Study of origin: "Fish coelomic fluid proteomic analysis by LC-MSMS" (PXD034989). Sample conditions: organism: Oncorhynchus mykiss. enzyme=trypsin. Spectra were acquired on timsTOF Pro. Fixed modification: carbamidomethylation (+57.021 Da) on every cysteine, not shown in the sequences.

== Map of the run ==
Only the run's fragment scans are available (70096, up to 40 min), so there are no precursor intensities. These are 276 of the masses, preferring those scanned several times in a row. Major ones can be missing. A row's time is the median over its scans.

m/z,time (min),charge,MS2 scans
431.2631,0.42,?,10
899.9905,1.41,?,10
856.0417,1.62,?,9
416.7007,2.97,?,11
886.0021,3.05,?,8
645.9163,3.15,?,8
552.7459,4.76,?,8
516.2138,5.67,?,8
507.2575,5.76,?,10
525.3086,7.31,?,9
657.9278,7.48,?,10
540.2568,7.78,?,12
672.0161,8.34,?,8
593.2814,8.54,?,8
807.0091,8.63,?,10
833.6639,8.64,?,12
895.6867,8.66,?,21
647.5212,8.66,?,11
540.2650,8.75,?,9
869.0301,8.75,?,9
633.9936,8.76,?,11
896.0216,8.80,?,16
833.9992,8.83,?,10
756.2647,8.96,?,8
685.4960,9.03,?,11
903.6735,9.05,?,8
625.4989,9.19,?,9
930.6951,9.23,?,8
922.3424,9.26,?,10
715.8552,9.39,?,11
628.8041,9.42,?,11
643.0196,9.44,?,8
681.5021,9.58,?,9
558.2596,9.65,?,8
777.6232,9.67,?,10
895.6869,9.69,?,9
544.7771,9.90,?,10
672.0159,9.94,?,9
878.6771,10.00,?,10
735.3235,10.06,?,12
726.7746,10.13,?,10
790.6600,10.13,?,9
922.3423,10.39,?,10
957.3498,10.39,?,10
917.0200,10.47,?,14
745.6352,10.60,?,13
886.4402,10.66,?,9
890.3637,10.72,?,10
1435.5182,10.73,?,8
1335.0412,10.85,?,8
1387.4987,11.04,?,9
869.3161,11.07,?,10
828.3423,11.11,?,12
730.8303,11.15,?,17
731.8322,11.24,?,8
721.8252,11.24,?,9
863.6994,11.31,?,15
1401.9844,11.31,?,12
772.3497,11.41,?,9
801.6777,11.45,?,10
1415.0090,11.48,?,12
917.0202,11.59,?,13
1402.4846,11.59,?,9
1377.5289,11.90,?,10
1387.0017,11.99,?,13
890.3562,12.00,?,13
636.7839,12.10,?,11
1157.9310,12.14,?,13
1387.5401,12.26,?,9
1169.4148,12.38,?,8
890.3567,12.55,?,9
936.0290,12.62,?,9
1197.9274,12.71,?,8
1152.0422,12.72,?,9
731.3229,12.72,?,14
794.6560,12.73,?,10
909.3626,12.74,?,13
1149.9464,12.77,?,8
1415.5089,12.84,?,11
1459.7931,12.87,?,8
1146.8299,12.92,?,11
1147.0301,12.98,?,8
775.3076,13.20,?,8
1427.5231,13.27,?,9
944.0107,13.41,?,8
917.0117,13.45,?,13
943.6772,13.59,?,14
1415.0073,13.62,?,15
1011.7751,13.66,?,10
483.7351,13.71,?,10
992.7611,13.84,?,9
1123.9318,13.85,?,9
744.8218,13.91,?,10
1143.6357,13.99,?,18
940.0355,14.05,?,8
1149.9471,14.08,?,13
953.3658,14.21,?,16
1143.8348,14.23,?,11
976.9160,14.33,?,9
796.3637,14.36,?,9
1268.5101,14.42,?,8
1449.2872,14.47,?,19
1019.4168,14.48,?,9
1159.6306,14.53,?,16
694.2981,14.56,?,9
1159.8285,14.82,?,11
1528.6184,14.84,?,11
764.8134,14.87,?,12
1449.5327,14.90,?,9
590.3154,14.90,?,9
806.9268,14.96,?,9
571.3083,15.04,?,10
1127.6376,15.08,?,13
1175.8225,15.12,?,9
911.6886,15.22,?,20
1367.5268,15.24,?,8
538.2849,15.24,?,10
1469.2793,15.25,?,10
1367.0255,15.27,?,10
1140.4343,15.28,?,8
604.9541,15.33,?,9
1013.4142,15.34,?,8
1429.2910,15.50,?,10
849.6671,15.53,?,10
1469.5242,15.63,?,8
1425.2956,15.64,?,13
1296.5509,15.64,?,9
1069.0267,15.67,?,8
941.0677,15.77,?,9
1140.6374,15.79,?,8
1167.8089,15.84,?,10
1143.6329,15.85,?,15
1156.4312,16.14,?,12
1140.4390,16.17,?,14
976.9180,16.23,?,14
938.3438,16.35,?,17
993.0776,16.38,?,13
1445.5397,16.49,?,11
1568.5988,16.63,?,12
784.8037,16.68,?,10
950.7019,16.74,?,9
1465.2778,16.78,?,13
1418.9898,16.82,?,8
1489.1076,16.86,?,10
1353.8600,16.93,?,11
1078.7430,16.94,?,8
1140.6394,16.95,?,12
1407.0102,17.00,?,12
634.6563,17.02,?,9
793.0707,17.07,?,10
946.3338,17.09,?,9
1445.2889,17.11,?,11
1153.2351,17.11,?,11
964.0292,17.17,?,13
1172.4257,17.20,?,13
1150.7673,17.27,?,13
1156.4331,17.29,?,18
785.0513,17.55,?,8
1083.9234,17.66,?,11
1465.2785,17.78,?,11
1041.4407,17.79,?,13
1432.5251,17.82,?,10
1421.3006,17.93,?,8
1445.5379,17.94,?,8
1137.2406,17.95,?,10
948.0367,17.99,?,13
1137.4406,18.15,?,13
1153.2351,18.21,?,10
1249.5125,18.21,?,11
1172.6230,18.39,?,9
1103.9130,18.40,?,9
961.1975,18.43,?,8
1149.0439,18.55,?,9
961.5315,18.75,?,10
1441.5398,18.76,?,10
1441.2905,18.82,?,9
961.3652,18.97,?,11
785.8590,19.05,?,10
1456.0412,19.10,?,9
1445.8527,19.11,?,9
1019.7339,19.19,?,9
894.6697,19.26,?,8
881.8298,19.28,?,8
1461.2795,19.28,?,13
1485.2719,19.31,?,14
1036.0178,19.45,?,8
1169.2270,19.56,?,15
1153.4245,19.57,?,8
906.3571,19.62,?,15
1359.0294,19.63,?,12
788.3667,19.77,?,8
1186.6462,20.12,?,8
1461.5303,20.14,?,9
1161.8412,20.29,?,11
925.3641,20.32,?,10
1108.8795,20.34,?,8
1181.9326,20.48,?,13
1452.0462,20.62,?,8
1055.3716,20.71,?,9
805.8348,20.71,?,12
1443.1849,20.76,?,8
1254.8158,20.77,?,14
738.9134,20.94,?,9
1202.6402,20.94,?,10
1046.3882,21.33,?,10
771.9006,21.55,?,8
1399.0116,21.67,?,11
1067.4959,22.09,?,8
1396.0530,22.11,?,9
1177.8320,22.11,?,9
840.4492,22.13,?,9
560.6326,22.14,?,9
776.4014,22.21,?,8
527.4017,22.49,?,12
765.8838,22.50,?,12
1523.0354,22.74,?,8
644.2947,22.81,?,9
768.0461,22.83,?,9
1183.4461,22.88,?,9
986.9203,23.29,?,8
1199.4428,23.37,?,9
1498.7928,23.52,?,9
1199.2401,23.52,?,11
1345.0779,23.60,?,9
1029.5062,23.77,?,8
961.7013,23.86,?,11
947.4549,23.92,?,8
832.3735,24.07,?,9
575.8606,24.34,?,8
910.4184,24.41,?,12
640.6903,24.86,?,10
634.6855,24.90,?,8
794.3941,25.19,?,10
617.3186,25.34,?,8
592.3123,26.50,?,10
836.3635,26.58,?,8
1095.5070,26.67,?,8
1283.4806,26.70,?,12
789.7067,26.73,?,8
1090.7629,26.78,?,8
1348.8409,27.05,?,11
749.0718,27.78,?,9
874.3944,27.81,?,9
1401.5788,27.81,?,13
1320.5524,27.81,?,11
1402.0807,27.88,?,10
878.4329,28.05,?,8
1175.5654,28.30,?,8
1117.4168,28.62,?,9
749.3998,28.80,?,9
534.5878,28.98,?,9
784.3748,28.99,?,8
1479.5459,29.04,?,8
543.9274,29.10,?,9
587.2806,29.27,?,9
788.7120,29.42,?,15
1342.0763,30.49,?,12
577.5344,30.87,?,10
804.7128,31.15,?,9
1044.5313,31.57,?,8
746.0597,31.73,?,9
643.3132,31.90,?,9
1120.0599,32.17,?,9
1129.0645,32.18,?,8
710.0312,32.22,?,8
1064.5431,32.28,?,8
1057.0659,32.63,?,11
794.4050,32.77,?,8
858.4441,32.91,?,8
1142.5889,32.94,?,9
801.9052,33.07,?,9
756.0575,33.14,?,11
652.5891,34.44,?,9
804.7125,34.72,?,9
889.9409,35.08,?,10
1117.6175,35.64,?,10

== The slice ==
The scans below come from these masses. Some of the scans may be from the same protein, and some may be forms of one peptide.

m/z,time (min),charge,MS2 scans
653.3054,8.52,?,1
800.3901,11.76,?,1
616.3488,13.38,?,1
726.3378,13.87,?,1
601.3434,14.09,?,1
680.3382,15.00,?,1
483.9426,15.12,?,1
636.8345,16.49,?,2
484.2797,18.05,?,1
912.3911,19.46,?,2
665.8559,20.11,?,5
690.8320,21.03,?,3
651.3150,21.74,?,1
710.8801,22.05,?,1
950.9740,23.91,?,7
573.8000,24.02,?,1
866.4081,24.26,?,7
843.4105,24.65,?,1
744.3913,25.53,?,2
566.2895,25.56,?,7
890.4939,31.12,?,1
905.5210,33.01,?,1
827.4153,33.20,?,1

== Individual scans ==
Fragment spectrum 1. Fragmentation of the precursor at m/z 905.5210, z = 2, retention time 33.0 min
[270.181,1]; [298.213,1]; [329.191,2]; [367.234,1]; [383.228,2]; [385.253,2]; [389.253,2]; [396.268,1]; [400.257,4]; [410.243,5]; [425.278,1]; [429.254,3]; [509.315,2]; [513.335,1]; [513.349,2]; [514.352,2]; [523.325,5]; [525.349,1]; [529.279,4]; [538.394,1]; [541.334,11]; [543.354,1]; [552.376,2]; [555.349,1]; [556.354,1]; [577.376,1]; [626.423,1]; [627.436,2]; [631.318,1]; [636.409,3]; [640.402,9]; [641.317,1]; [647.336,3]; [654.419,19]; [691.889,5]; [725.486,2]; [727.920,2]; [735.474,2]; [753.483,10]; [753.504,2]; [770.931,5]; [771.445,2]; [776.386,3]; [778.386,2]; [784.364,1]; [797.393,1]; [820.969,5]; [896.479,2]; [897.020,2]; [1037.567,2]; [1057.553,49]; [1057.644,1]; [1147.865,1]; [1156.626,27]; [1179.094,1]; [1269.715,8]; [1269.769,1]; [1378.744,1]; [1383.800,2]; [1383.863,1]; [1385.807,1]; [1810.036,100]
Sequences that fit:
  GIVSALIVPALEEEKNK: 0.99
Protein: Vitellogenin domain-containing protein (GSONMT00068102001, A0A060W7E7, Oncorhynchus mykiss)
Ions assigned: 389.25 (y3 +KNK), 647.34 (y5 +EE), 776.39 (y6 +E), 1057.55 (y9 +PAL), 529.28 (y9(2+)), 1156.63 (y10 +V), 1269.72 (y11 +I), 691.89 (y12(2+) +L), 770.93 (y14(2+) +SA), 270.18 (b3 +GIV), 541.33 (b6 +SAL), 654.42 (b7 +I), 753.48 (b8 +V), 410.24 (b5-H2O), 523.33 (b6-H2O), 636.41 (b7-H2O), 735.47 (b8-H2O), 626.42 (a7), 897.02 (p-NH3(2+)), 1810.04 (p), 298.21 (ALI internal)

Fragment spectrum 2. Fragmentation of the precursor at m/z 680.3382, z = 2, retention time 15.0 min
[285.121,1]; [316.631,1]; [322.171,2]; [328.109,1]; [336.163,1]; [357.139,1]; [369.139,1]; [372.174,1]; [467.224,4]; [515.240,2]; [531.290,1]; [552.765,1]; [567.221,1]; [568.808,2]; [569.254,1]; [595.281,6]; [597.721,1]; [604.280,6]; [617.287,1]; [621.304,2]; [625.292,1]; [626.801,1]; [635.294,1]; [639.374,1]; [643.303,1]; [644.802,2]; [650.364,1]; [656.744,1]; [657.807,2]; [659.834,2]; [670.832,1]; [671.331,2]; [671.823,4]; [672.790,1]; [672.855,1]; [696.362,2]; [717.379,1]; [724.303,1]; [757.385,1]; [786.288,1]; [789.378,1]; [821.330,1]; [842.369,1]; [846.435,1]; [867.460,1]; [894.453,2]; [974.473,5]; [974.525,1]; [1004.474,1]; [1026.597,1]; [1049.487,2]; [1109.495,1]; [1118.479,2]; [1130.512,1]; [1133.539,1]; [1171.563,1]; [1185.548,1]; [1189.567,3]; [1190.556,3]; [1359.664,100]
Sequences that fit:
  GISQEQLHEYR: 0.99
Protein: Alpha-actinin-4 isoform X5 (LOC113058769, A0A6P6LGZ4, Carassius auratus)
Ions assigned: 467.22 (y3 +EYR), 604.28 (y4 +H), 717.38 (y5 +L), 974.47 (y7 +EQ), 1189.57 (y9 +SQ), 595.28 (y9(2+)), 515.24 (b5), 643.30 (b6 +Q), 1185.55 (b10), 1171.56 (y9-H2O), 625.29 (b6-H2O), 1004.47 (b9-H2O), 671.33 (p-H2O(2+)), 671.82 (p-NH3(2+)), 1359.66 (p)

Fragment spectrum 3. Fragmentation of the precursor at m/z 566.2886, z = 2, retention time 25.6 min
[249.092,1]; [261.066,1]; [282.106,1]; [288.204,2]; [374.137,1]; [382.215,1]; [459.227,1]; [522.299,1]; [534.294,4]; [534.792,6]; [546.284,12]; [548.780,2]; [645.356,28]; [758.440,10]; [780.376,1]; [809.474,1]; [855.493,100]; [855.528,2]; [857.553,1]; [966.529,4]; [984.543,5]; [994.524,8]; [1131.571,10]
Sequences that fit:
  M(+15.99)EPIVEELR: 0.99
Protein: Apolipoprotein A-I-1 (O57523, Oncorhynchus mykiss)
Ions assigned: 288.20 (y2 +LR), 546.28 (y4 +EE), 645.36 (y5 +V), 758.44 (y6 +I), 855.49 (y7 +P), 984.54 (y8 +E), 374.14 (b3 +M(+15.99)EP), 966.53 (y8-H2O), 780.38 (b7-CH4SO), 249.09 (a2), 534.29 (p-CH4SO(2+)), 1131.57 (p)

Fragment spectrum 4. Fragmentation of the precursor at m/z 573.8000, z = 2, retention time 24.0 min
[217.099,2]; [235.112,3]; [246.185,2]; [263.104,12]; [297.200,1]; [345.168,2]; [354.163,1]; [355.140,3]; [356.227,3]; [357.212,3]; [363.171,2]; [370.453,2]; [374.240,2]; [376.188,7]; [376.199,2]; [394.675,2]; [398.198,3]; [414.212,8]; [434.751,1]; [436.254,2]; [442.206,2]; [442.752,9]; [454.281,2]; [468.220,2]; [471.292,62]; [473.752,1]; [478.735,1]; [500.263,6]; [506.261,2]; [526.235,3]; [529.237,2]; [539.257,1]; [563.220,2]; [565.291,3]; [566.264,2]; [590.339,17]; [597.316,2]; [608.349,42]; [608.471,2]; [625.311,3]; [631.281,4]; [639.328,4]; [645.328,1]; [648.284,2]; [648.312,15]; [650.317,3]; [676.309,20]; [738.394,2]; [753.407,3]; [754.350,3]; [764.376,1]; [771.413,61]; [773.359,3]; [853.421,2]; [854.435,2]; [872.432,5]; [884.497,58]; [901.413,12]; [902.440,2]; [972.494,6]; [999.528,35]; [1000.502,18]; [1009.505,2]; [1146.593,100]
Sequences that fit:
  FDIYHPQVK: 0.99
Protein: Vitellogenin 3, phosvitinless (vtg3, A0A8C7M1J7, Oncorhynchus mykiss)
Ions assigned: 246.19 (y2 +VK), 374.24 (y3 +Q), 471.29 (y4 +P), 608.35 (y5 +H), 771.41 (y6 +Y), 884.50 (y7 +I), 442.75 (y7(2+)), 999.53 (y8 +D), 500.26 (y8(2+)), 263.10 (b2 +FD), 376.19 (b3 +I), 539.26 (b4 +Y), 676.31 (b5 +H), 773.36 (b6 +P), 901.41 (b7 +Q), 1000.50 (b8 +V), 356.23 (y3-H2O), 357.21 (y3-NH3), 442.21 (b7-H2O(2+)), 235.11 (a2), 648.31 (a5), 972.49 (a8), 565.29 (p-NH3(2+)), 1146.59 (p), 414.21 (IYH internal), 529.24 (DIYH internal)

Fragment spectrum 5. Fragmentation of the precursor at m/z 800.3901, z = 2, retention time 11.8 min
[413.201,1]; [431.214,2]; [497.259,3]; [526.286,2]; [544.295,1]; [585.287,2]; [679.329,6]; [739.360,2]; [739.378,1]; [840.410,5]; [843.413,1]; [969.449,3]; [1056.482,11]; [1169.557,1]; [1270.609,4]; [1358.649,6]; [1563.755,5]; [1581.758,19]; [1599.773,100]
Sequences that fit:
  ELSTLSETNQGHQR: 0.99
Protein: Vitellogenin domain-containing protein (GSONMT00068102001, A0A060W7E7, Oncorhynchus mykiss)
Ions assigned: 497.26 (y4), 739.36 (y6 +NQ), 840.41 (y7 +T), 969.45 (y8 +E), 1056.48 (y9 +S), 1169.56 (y10 +L), 585.29 (y10(2+)), 1270.61 (y11 +T), 679.33 (y12(2+) +S), 431.21 (b4), 544.30 (b5 +L), 413.20 (b4-H2O), 526.29 (b5-H2O), 843.41 (b8-H2O), 1599.77 (p)

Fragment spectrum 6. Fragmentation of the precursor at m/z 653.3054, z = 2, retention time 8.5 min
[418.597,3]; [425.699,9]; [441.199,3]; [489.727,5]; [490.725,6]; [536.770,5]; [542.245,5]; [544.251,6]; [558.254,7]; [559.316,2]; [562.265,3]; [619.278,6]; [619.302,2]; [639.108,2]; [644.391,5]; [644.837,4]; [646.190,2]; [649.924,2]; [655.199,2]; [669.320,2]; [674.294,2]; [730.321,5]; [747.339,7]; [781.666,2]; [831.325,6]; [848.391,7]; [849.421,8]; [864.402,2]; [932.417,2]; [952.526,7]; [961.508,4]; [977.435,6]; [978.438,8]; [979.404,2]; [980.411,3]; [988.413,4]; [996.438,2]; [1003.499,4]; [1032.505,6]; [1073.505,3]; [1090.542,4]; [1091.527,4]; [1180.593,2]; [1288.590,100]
Sequences that fit:
  QSIETQGHDYK: 0.99
Protein: Type I keratin S8 (S8, Q90W73, Oncorhynchus mykiss)
Ions assigned: 562.27 (y4), 619.28 (y5 +G), 747.34 (y6 +Q), 848.39 (y7 +T), 977.44 (y8 +E), 996.44 (b9), 544.25 (y4-H2O), 730.32 (y6-NH3), 1073.51 (y9-NH3), 441.20 (b4-NH3), 542.25 (b5-NH3), 669.32 (b6-H2O), 978.44 (b9-H2O), 979.40 (b9-NH3), 489.73 (b9-H2O(2+))

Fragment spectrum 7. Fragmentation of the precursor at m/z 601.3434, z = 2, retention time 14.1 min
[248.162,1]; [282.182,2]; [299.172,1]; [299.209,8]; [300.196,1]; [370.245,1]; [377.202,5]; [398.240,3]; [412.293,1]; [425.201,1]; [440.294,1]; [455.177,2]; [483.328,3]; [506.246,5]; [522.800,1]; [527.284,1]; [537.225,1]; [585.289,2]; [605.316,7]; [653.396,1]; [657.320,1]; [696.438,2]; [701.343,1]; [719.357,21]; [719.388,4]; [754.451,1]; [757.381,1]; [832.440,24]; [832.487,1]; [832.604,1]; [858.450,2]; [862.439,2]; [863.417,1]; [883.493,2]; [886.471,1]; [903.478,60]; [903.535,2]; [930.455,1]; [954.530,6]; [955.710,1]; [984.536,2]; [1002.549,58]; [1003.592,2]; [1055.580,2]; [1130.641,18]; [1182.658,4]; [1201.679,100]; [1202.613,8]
Sequences that fit:
  AKVAINVEETK: 0.99
Protein: Apolipoprotein A-I-1 (O57523, Oncorhynchus mykiss)
Ions assigned: 248.16 (y2 +TK), 377.20 (y3 +E), 506.25 (y4 +E), 605.32 (y5 +V), 719.36 (y6 +N), 832.44 (y7 +I), 903.48 (y8 +A), 1002.55 (y9 +V), 1130.64 (y10 +K), 299.21 (b3 +AKV), 370.25 (b4 +A), 483.33 (b5 +I), 696.44 (b7 +NV), 954.53 (b9 +EE), 1055.58 (b10 +T), 701.34 (y6-H2O), 984.54 (y9-H2O), 282.18 (b3-NH3), 1201.68 (p), 299.17 (AIN internal), 398.24 (VAIN internal), 412.29 (KVAI internal)

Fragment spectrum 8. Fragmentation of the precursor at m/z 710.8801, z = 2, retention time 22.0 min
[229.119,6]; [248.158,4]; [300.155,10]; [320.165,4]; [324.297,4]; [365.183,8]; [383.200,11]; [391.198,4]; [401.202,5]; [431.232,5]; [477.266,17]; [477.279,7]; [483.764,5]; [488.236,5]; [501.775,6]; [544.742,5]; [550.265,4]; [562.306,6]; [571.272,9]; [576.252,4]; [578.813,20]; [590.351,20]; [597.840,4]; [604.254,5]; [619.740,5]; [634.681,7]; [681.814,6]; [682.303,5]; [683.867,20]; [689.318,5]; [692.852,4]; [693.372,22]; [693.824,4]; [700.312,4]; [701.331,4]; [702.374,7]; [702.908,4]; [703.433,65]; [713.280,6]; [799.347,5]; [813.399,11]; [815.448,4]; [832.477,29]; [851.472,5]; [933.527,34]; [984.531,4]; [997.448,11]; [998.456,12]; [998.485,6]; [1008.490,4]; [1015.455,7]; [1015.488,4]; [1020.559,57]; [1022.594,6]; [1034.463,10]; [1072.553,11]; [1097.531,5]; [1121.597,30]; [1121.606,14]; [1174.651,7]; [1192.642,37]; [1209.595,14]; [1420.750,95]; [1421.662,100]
Sequences that fit:
  EVATSTEIIQTTK: 0.99
Protein: Type I keratin S8 (S8, Q90W73, Oncorhynchus mykiss)
Ions assigned: 248.16 (y2 +TK), 477.27 (y4 +QT), 590.35 (y5 +I), 703.43 (y6 +I), 832.48 (y7 +E), 933.53 (y8 +T), 1020.56 (y9 +S), 1121.61 (y10 +T), 1192.64 (y11 +A), 229.12 (b2 +EV), 300.16 (b3 +A), 401.20 (b4 +T), 488.24 (b5 +S), 1072.55 (b10), 815.45 (y7-NH3), 501.78 (y9-H2O(2+)), 571.27 (b6-H2O), 700.31 (b7-H2O), 813.40 (b8-H2O), 702.37 (p-NH3(2+)), 1420.75 (p)

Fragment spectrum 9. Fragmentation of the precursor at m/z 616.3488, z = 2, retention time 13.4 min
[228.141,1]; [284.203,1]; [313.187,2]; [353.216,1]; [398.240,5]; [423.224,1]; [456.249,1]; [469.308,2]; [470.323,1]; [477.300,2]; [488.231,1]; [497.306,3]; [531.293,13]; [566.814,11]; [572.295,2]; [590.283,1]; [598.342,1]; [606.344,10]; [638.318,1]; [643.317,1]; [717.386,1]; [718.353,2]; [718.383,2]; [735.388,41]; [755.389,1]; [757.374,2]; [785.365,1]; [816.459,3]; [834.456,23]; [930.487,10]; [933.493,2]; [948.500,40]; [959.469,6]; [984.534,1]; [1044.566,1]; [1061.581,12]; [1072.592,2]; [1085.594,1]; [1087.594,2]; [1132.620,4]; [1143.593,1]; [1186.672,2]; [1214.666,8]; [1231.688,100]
Sequences that fit:
  VAINVEETKTK: 0.99
Protein: Apolipoprotein A-I-1 (O57523, Oncorhynchus mykiss)
Ions assigned: 477.30 (y4), 606.34 (y5 +E), 735.39 (y6 +E), 834.46 (y7 +V), 948.50 (y8 +N), 1061.58 (y9 +I), 531.29 (y9(2+)), 1132.62 (y10 +A), 566.81 (y10(2+)), 398.24 (b4), 497.31 (b5 +V), 755.39 (b7 +EE), 984.53 (b9 +TK), 1085.59 (b10 +T), 717.39 (y6-H2O), 718.35 (y6-NH3), 930.49 (y8-H2O), 1044.57 (y9-NH3), 1231.69 (p), 488.23 (EETK internal)

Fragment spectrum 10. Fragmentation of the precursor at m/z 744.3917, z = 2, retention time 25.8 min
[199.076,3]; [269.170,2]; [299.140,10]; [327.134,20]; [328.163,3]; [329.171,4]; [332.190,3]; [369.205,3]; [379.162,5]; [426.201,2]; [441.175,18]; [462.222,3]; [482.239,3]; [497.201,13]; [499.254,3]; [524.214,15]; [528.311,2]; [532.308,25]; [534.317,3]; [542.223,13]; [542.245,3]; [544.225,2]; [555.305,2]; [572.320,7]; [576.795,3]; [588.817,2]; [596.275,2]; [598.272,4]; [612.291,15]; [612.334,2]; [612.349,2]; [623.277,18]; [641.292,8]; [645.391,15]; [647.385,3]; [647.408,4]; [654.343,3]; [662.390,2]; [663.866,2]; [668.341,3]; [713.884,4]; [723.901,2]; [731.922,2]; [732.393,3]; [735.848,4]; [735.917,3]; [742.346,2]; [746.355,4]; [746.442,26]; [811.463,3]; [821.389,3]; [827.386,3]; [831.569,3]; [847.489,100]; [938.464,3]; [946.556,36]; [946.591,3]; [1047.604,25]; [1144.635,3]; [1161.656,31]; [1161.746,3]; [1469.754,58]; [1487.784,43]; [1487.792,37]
Sequences that fit:
  YYNTVTTITVNAK: 0.99
Protein: Vitellogenin 3, phosvitinless (vtg3, A0A8C7M1J7, Oncorhynchus mykiss)
Ions assigned: 332.19 (y3 +NAK), 532.31 (y5 +TV), 645.39 (y6 +I), 746.44 (y7 +T), 847.49 (y8 +T), 946.56 (y9 +V), 1047.60 (y10 +T), 1161.66 (y11 +N), 327.13 (b2 +YY), 441.18 (b3 +N), 542.22 (b4 +T), 641.29 (b5 +V), 742.35 (b6 +T), 572.32 (y11-H2O(2+)), 654.34 (y12-NH3(2+)), 524.21 (b4-H2O), 623.28 (b5-H2O), 938.46 (b8-H2O), 299.14 (a2), 379.16 (YNT internal)

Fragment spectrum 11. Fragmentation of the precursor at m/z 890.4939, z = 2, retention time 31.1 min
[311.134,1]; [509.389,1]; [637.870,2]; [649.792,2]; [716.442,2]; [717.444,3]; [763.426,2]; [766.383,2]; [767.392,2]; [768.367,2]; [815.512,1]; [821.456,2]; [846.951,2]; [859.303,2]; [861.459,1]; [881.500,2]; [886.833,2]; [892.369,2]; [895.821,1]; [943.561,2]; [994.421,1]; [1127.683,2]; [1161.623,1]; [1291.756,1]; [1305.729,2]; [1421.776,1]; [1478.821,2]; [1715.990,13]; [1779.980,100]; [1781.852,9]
Sequences that fit:
  AALSM(+15.99)YIAQVKLTAQR: 0.90
Protein: Apolipoprotein A-I-1 (O57523, Oncorhynchus mykiss)
Ions assigned: 716.44 (y6), 815.51 (y7 +V), 943.56 (y8 +Q), 1127.68 (y10 +IA), 766.38 (b7), 1305.73 (b12), 881.50 (p-H2O(2+)), 1779.98 (p)

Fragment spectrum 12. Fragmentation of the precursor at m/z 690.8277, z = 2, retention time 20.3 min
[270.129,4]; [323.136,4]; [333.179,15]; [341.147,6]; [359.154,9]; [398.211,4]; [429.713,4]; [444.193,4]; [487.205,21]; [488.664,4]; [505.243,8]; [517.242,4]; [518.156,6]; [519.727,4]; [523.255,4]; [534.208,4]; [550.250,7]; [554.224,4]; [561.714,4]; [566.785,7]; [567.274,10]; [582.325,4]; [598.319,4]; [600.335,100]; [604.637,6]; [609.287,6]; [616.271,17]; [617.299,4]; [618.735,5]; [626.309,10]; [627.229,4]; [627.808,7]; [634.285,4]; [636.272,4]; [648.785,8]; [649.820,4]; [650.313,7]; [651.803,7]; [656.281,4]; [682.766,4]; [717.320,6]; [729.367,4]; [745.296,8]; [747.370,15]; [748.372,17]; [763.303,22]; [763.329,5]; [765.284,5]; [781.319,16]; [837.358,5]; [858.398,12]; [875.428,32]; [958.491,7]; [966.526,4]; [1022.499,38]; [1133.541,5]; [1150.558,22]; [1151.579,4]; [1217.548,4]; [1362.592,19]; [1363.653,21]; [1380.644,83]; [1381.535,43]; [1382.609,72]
Sequences that fit:
  ETQFQM(+15.99)PGLEGK: 0.99
Protein: Vitellogenin domain-containing protein (GSONMT00068102001, A0A060W7E7, Oncorhynchus mykiss)
Ions assigned: 333.18 (y3 +EGK), 600.34 (y6 +PGL), 747.37 (y7 +M(+15.99)), 875.43 (y8 +Q), 1022.50 (y9 +F), 1150.56 (y10 +Q), 626.31 (y11(2+) +T), 359.15 (b3 +ETQ), 634.29 (b5 +FQ), 781.32 (b6 +M(+15.99)), 582.33 (y6-H2O), 729.37 (y7-H2O), 858.40 (y8-NH3), 1133.54 (y10-NH3), 567.27 (y10-NH3(2+)), 617.30 (y11-H2O(2+)), 341.15 (b3-H2O), 616.27 (b5-H2O), 717.32 (b6-CH4SO), 763.30 (b6-H2O), 1380.64 (p), 505.24 (TQFQ internal)

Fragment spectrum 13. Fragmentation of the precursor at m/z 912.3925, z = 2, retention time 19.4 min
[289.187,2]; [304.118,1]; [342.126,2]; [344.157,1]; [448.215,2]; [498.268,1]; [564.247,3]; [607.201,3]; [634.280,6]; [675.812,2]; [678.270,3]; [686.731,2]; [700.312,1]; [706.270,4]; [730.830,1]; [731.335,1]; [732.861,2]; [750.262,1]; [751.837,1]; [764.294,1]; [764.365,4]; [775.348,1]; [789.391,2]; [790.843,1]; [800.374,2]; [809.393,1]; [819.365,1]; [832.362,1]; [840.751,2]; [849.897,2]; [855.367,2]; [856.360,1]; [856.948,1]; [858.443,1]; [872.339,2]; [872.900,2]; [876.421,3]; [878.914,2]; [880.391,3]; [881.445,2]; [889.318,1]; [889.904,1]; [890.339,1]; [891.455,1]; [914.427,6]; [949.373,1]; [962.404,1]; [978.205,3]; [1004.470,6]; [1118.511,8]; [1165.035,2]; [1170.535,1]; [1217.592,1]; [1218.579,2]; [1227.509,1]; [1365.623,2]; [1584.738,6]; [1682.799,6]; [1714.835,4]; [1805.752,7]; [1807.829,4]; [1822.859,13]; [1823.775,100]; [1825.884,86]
Sequences that fit:
  NEDTM(+15.99)VNQELADSDAR: 0.90
Protein: Annexin (LOC110535798, Q1M159, Oncorhynchus mykiss)
Ions assigned: 448.22 (y4), 634.28 (y6 +AD), 876.42 (y8 +EL), 1004.47 (y9 +Q), 1118.51 (y10 +N), 1217.59 (y11 +V), 790.84 (y14(2+) +DTM(+15.99)), 855.37 (y15(2+) +E), 607.20 (b5), 706.27 (b6 +V), 344.16 (y3-NH3), 880.39 (p-CH4SO(2+)), 1823.78 (p)

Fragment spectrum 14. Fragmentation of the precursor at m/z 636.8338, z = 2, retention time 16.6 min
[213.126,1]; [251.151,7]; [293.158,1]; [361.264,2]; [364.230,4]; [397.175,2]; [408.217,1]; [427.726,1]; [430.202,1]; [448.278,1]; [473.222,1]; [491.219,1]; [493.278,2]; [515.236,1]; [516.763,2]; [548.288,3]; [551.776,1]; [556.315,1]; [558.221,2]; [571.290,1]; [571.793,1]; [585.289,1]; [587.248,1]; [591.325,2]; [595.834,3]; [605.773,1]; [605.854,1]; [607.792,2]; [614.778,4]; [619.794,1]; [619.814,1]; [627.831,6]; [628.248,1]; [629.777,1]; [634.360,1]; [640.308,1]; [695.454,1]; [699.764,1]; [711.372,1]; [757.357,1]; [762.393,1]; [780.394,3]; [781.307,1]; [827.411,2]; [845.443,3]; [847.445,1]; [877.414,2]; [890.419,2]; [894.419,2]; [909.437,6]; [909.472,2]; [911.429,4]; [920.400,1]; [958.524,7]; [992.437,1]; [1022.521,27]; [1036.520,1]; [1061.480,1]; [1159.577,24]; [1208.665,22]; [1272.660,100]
Sequences that fit:
  IHIEM(+15.99)NASLTK: 0.99
Protein: Vitellogenin 3, phosvitinless (vtg3, A0A8C7M1J7, Oncorhynchus mykiss)
Ions assigned: 448.28 (y4), 780.39 (y7 +M(+15.99)NA), 909.44 (y8 +E), 1022.52 (y9 +I), 1159.58 (y10 +H), 251.15 (b2 +IH), 493.28 (b4 +IE), 640.31 (b5 +M(+15.99)), 845.44 (y8-CH4SO), 958.52 (y9-CH4SO), 571.29 (y10-H2O(2+)), 894.42 (b8-H2O), 627.83 (p-H2O(2+)), 1272.66 (p), 571.79 (y10-H2O(2+) isotope)

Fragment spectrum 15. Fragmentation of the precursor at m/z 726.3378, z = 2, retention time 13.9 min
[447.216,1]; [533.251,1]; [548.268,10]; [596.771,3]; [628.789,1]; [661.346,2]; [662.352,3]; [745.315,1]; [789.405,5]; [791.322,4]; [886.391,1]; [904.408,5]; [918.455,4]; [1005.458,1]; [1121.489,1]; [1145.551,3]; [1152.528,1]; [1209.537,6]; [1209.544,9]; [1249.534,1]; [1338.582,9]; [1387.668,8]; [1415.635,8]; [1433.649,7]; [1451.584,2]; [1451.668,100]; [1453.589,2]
Sequences that fit:
  LEGSM(+15.99)EQITDQGK: 0.99
Protein: Vitellogenin domain-containing protein (GSONMT00068102001, A0A060W7E7, Oncorhynchus mykiss)
Ions assigned: 447.22 (y4), 548.27 (y5 +T), 661.35 (y6 +I), 789.41 (y7 +Q), 918.46 (y8 +E), 533.25 (y9(2+) +M(+15.99)), 1152.53 (y10 +S), 1209.54 (y11 +G), 1338.58 (y12 +E), 791.32 (b7), 904.41 (b8 +I), 1005.46 (b9 +T), 1145.55 (y11-CH4SO), 886.39 (b8-H2O), 1451.67 (p)

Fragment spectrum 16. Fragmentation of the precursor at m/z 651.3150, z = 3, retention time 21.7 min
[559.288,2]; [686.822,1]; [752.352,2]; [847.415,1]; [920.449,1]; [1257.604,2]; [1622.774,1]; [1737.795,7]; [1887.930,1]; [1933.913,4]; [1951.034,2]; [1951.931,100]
Sequences that fit:
  TLDHLDGPAGQCKPWEK: 0.90
Protein: Complement component C7 (c7a, A0A8C7TAR4, Oncorhynchus mykiss)
Ions assigned: 559.29 (y4), 847.42 (y6 +CK), 1257.60 (y11), 686.82 (y12(2+) +D), 1622.77 (y14 +HL), 1737.80 (y15 +D), 752.35 (b7), 920.45 (b9 +PA), 1951.93 (p)

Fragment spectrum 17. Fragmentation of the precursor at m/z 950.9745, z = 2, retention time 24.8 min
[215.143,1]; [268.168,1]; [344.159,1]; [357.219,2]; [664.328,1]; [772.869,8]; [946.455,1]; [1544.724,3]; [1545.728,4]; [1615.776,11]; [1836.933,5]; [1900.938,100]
Sequences that fit:
  TLAAPYAEEYKEQM(+15.99)IK: 0.90
Protein: Apolipoprotein A-I-1 (O57523, Oncorhynchus mykiss)
Ions assigned: 664.33 (y5), 1544.72 (y12), 772.87 (y12(2+)), 1615.78 (y13 +A), 357.22 (b4), 946.46 (b9), 268.17 (b3-H2O), 1900.94 (p), 1545.73 (y12 isotope)

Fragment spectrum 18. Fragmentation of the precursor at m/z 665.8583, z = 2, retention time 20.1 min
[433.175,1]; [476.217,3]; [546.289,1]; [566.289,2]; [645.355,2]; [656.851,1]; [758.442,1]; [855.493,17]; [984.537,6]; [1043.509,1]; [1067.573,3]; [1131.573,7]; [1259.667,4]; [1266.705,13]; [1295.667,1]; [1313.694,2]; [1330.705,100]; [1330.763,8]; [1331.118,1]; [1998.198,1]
Against scan 3, this peptide measures about 199.14 Da heavier. The peaks in common include that scan's y4, y5, y6, y7 and y8.
Sequences that fit:
  AKM(+15.99)EPIVEELR: 0.99
Protein: Apolipoprotein A-I-1 (O57523, Oncorhynchus mykiss)
Ions assigned: 546.29 (y4), 645.36 (y5 +V), 758.44 (y6 +I), 855.49 (y7 +P), 984.54 (y8 +E), 1131.57 (y9 +M(+15.99)), 566.29 (y9(2+)), 1259.67 (y10 +K), 476.22 (b4), 1043.51 (b9), 1067.57 (y9-CH4SO), 656.85 (p-H2O(2+)), 1330.71 (p)

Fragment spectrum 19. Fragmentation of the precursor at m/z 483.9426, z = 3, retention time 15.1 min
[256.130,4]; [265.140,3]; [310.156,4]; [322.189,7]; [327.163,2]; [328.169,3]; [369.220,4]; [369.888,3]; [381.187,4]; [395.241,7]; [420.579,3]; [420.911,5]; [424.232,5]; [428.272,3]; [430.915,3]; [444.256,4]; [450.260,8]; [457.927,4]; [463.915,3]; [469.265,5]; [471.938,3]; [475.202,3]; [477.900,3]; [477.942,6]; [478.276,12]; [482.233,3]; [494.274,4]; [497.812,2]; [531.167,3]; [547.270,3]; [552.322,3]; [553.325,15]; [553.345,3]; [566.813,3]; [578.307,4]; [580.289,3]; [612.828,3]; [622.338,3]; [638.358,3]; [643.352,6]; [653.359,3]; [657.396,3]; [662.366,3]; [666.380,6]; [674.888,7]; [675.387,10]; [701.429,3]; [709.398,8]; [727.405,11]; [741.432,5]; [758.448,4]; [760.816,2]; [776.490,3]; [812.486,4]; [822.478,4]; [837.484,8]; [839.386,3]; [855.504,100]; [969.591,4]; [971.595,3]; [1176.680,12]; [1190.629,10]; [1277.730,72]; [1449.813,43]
Sequences that fit:
  TATAHLPGSRPTLK: 0.99
Protein: Vitellogenin 3, phosvitinless (vtg3, A0A8C7M1J7, Oncorhynchus mykiss)
Ions assigned: 701.43 (y6), 758.45 (y7 +G), 855.50 (y8 +P), 553.33 (y10(2+) +HL), 1176.68 (y11 +A), 1277.73 (y12 +T), 674.89 (y13(2+) +A), 450.26 (y13(3+)), 482.23 (b5), 1190.63 (b12), 741.43 (y7-NH3), 837.48 (y8-H2O), 666.38 (y13-NH3(2+)), 256.13 (b3-H2O), 327.16 (b4-H2O), 643.35 (b13-H2O(2+)), 477.94 (p-H2O(3+)), 1449.81 (p), 322.19 (AHL internal), 381.19 (ATAH internal), 675.39 (y13(2+) isotope)

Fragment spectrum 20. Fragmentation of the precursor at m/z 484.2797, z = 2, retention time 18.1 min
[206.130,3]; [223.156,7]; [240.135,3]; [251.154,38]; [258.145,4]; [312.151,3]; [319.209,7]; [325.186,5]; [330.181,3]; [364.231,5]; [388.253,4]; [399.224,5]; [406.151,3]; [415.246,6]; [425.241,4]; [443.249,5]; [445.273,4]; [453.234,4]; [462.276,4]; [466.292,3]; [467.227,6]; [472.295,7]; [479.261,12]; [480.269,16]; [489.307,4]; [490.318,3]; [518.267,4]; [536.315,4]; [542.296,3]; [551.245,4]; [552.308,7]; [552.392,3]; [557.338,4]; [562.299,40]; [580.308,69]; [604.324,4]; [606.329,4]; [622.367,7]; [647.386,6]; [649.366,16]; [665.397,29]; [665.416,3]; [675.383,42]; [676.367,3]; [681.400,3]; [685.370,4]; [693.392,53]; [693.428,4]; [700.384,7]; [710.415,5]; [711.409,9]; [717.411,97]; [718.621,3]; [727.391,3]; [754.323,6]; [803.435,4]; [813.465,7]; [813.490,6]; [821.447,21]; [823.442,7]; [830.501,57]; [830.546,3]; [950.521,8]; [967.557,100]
Sequences that fit:
  HLLDTLQK: 0.99
Protein: Vitellogenin 3, phosvitinless (vtg3, A0A8C7M1J7, Oncorhynchus mykiss)
Ions assigned: 388.25 (y3 +LQK), 489.31 (y4 +T), 604.32 (y5 +D), 717.41 (y6 +L), 830.50 (y7 +L), 251.15 (b2 +HL), 364.23 (b3 +L), 479.26 (b4 +D), 240.14 (b4(2+)), 580.31 (b5 +T), 693.39 (b6 +L), 821.45 (b7 +Q), 258.15 (y2-NH3), 700.38 (y6-NH3), 813.47 (y7-NH3), 562.30 (b5-H2O), 675.38 (b6-H2O), 803.44 (b7-H2O), 223.16 (a2), 665.40 (a6), 967.56 (p), 443.25 (LLDT internal)

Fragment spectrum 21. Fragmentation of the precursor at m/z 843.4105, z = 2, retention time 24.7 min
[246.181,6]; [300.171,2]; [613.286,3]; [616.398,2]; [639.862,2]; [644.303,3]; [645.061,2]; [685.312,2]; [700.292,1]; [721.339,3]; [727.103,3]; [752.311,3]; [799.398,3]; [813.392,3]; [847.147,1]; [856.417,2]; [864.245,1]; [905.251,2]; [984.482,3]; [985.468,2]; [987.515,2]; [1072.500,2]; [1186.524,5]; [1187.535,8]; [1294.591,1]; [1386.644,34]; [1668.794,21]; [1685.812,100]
Sequences that fit:
  WITVDSQGVSDHDVK: 0.99
Protein: Heme-binding protein soul2 (soul2, A0A060WVW2, Oncorhynchus mykiss)
Ions assigned: 246.18 (y2 +VK), 613.29 (y5 +DHD), 799.40 (y7 +VS), 856.42 (y8 +G), 984.48 (y9 +Q), 1186.52 (y11 +DS), 1386.64 (y13 +TV), 300.17 (b2 +WI), 685.31 (y13-NH3(2+)), 813.39 (b7-NH3), 1685.81 (p)

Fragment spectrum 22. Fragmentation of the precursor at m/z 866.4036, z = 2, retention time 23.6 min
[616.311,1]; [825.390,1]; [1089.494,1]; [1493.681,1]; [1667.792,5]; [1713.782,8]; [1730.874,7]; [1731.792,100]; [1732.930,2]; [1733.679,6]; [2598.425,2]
Sequences that fit:
  HTYEISFADM(+15.99)TTTAK: 0.60
  none of these: 0.40
Protein: Vitellogenin domain-containing protein (GSONMT00068102001, A0A060W7E7, Oncorhynchus mykiss), if the peptide is right
Ions assigned: 1493.68 (y13), 1731.79 (p)

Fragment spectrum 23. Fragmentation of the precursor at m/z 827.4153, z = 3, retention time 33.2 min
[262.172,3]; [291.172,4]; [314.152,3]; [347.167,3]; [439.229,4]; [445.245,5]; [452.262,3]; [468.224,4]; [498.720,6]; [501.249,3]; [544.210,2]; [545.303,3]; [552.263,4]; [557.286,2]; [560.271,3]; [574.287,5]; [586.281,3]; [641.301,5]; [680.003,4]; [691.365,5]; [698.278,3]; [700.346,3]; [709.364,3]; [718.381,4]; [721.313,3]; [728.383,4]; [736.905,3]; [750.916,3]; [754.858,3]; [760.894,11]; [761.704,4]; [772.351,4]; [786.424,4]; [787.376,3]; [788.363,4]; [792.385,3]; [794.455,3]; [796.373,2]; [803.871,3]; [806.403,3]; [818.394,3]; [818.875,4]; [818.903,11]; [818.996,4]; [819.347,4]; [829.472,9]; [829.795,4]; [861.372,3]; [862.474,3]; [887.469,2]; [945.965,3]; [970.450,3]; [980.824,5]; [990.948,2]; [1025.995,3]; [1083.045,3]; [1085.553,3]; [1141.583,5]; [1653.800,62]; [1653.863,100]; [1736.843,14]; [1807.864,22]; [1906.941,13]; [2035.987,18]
Sequences that fit:
  LSMIEVATDGGVFGVNSAGHVYTR: 0.90
Protein: Fish-egg lectin (A0A8C7PM17, Oncorhynchus mykiss)
Ions assigned: 439.23 (y3 +YTR), 760.89 (y15(2+)), 818.39 (y16(2+) +D), 1736.84 (y17 +T), 1807.86 (y18 +A), 1906.94 (y19 +V), 2035.99 (y20 +E), 445.25 (b4), 574.29 (b5 +E), 1085.55 (y10-H2O), 314.15 (b3-H2O)

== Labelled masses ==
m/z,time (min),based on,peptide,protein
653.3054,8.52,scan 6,QSIETQGHDYK,Type I keratin S8 (Q90W73)
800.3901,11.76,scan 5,ELSTLSETNQGHQR,Vitellogenin domain-containing protein (A0A060W7E7)
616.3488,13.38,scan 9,VAINVEETKTK,Apolipoprotein A-I-1 (O57523)
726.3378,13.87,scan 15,LEGSM(+15.99)EQITDQGK,Vitellogenin domain-containing protein (A0A060W7E7)
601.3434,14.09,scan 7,AKVAINVEETK,Apolipoprotein A-I-1 (O57523)
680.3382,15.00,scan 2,GISQEQLHEYR,Alpha-actinin-4 isoform X5 (A0A6P6LGZ4)
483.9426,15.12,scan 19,TATAHLPGSRPTLK,vtg3
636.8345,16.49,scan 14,IHIEM(+15.99)NASLTK,vtg3
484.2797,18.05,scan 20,HLLDTLQK,vtg3
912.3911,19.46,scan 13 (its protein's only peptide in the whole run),NEDTM(+15.99)VNQELADSDAR,Annexin (Q1M159) (rests on one peptide)
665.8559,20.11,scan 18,AKM(+15.99)EPIVEELR,Apolipoprotein A-I-1 (O57523)
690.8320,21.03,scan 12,ETQFQM(+15.99)PGLEGK,Vitellogenin domain-containing protein (A0A060W7E7)
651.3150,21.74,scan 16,TLDHLDGPAGQCKPWEK,c7a
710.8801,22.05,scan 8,EVATSTEIIQTTK,Type I keratin S8 (Q90W73)
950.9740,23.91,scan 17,TLAAPYAEEYKEQM(+15.99)IK,Apolipoprotein A-I-1 (O57523)
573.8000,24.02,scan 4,FDIYHPQVK,vtg3
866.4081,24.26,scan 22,HTYEISFADM(+15.99)TTTAK (uncertain),"Vitellogenin domain-containing protein (A0A060W7E7), if the peptide is right"
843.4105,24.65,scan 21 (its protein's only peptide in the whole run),WITVDSQGVSDHDVK,soul2 (rests on one peptide)
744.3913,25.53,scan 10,YYNTVTTITVNAK,vtg3
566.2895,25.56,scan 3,M(+15.99)EPIVEELR,Apolipoprotein A-I-1 (O57523)
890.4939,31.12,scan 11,AALSM(+15.99)YIAQVKLTAQR,Apolipoprotein A-I-1 (O57523)
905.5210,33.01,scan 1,GIVSALIVPALEEEKNK,Vitellogenin domain-containing protein (A0A060W7E7)
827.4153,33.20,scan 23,LSMIEVATDGGVFGVNSAGHVYTR,Fish-egg lectin (A0A8C7PM17)

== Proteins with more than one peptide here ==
- Scans 1, 5, 12 and 15: 4 peptides of Vitellogenin domain-containing protein (GSONMT00068102001, A0A060W7E7, Oncorhynchus mykiss). These scans cover residues 151-167, 321-334, 3014-3026 and 3076-3087 of its 3294 residues. Scan 22 may belong here too.
- Scans 3, 7, 9, 11, 17 and 18: 6 peptides of Apolipoprotein A-I-1 (O57523, Oncorhynchus mykiss). These scans cover residues 34-49, 159-182 and 203-218 of its 262 residues.
- Scans 4, 10, 14, 19 and 20: 5 peptides of Vitellogenin 3, phosvitinless (vtg3, A0A8C7M1J7, Oncorhynchus mykiss). These scans cover residues 808-820, 959-967, 1021-1031, 1038-1045 and 1169-1182 of its 1281 residues.
- Scans 6 and 8: 2 peptides of Type I keratin S8 (S8, Q90W73, Oncorhynchus mykiss). These scans cover residues 311-323 and 384-394 of its 440 residues.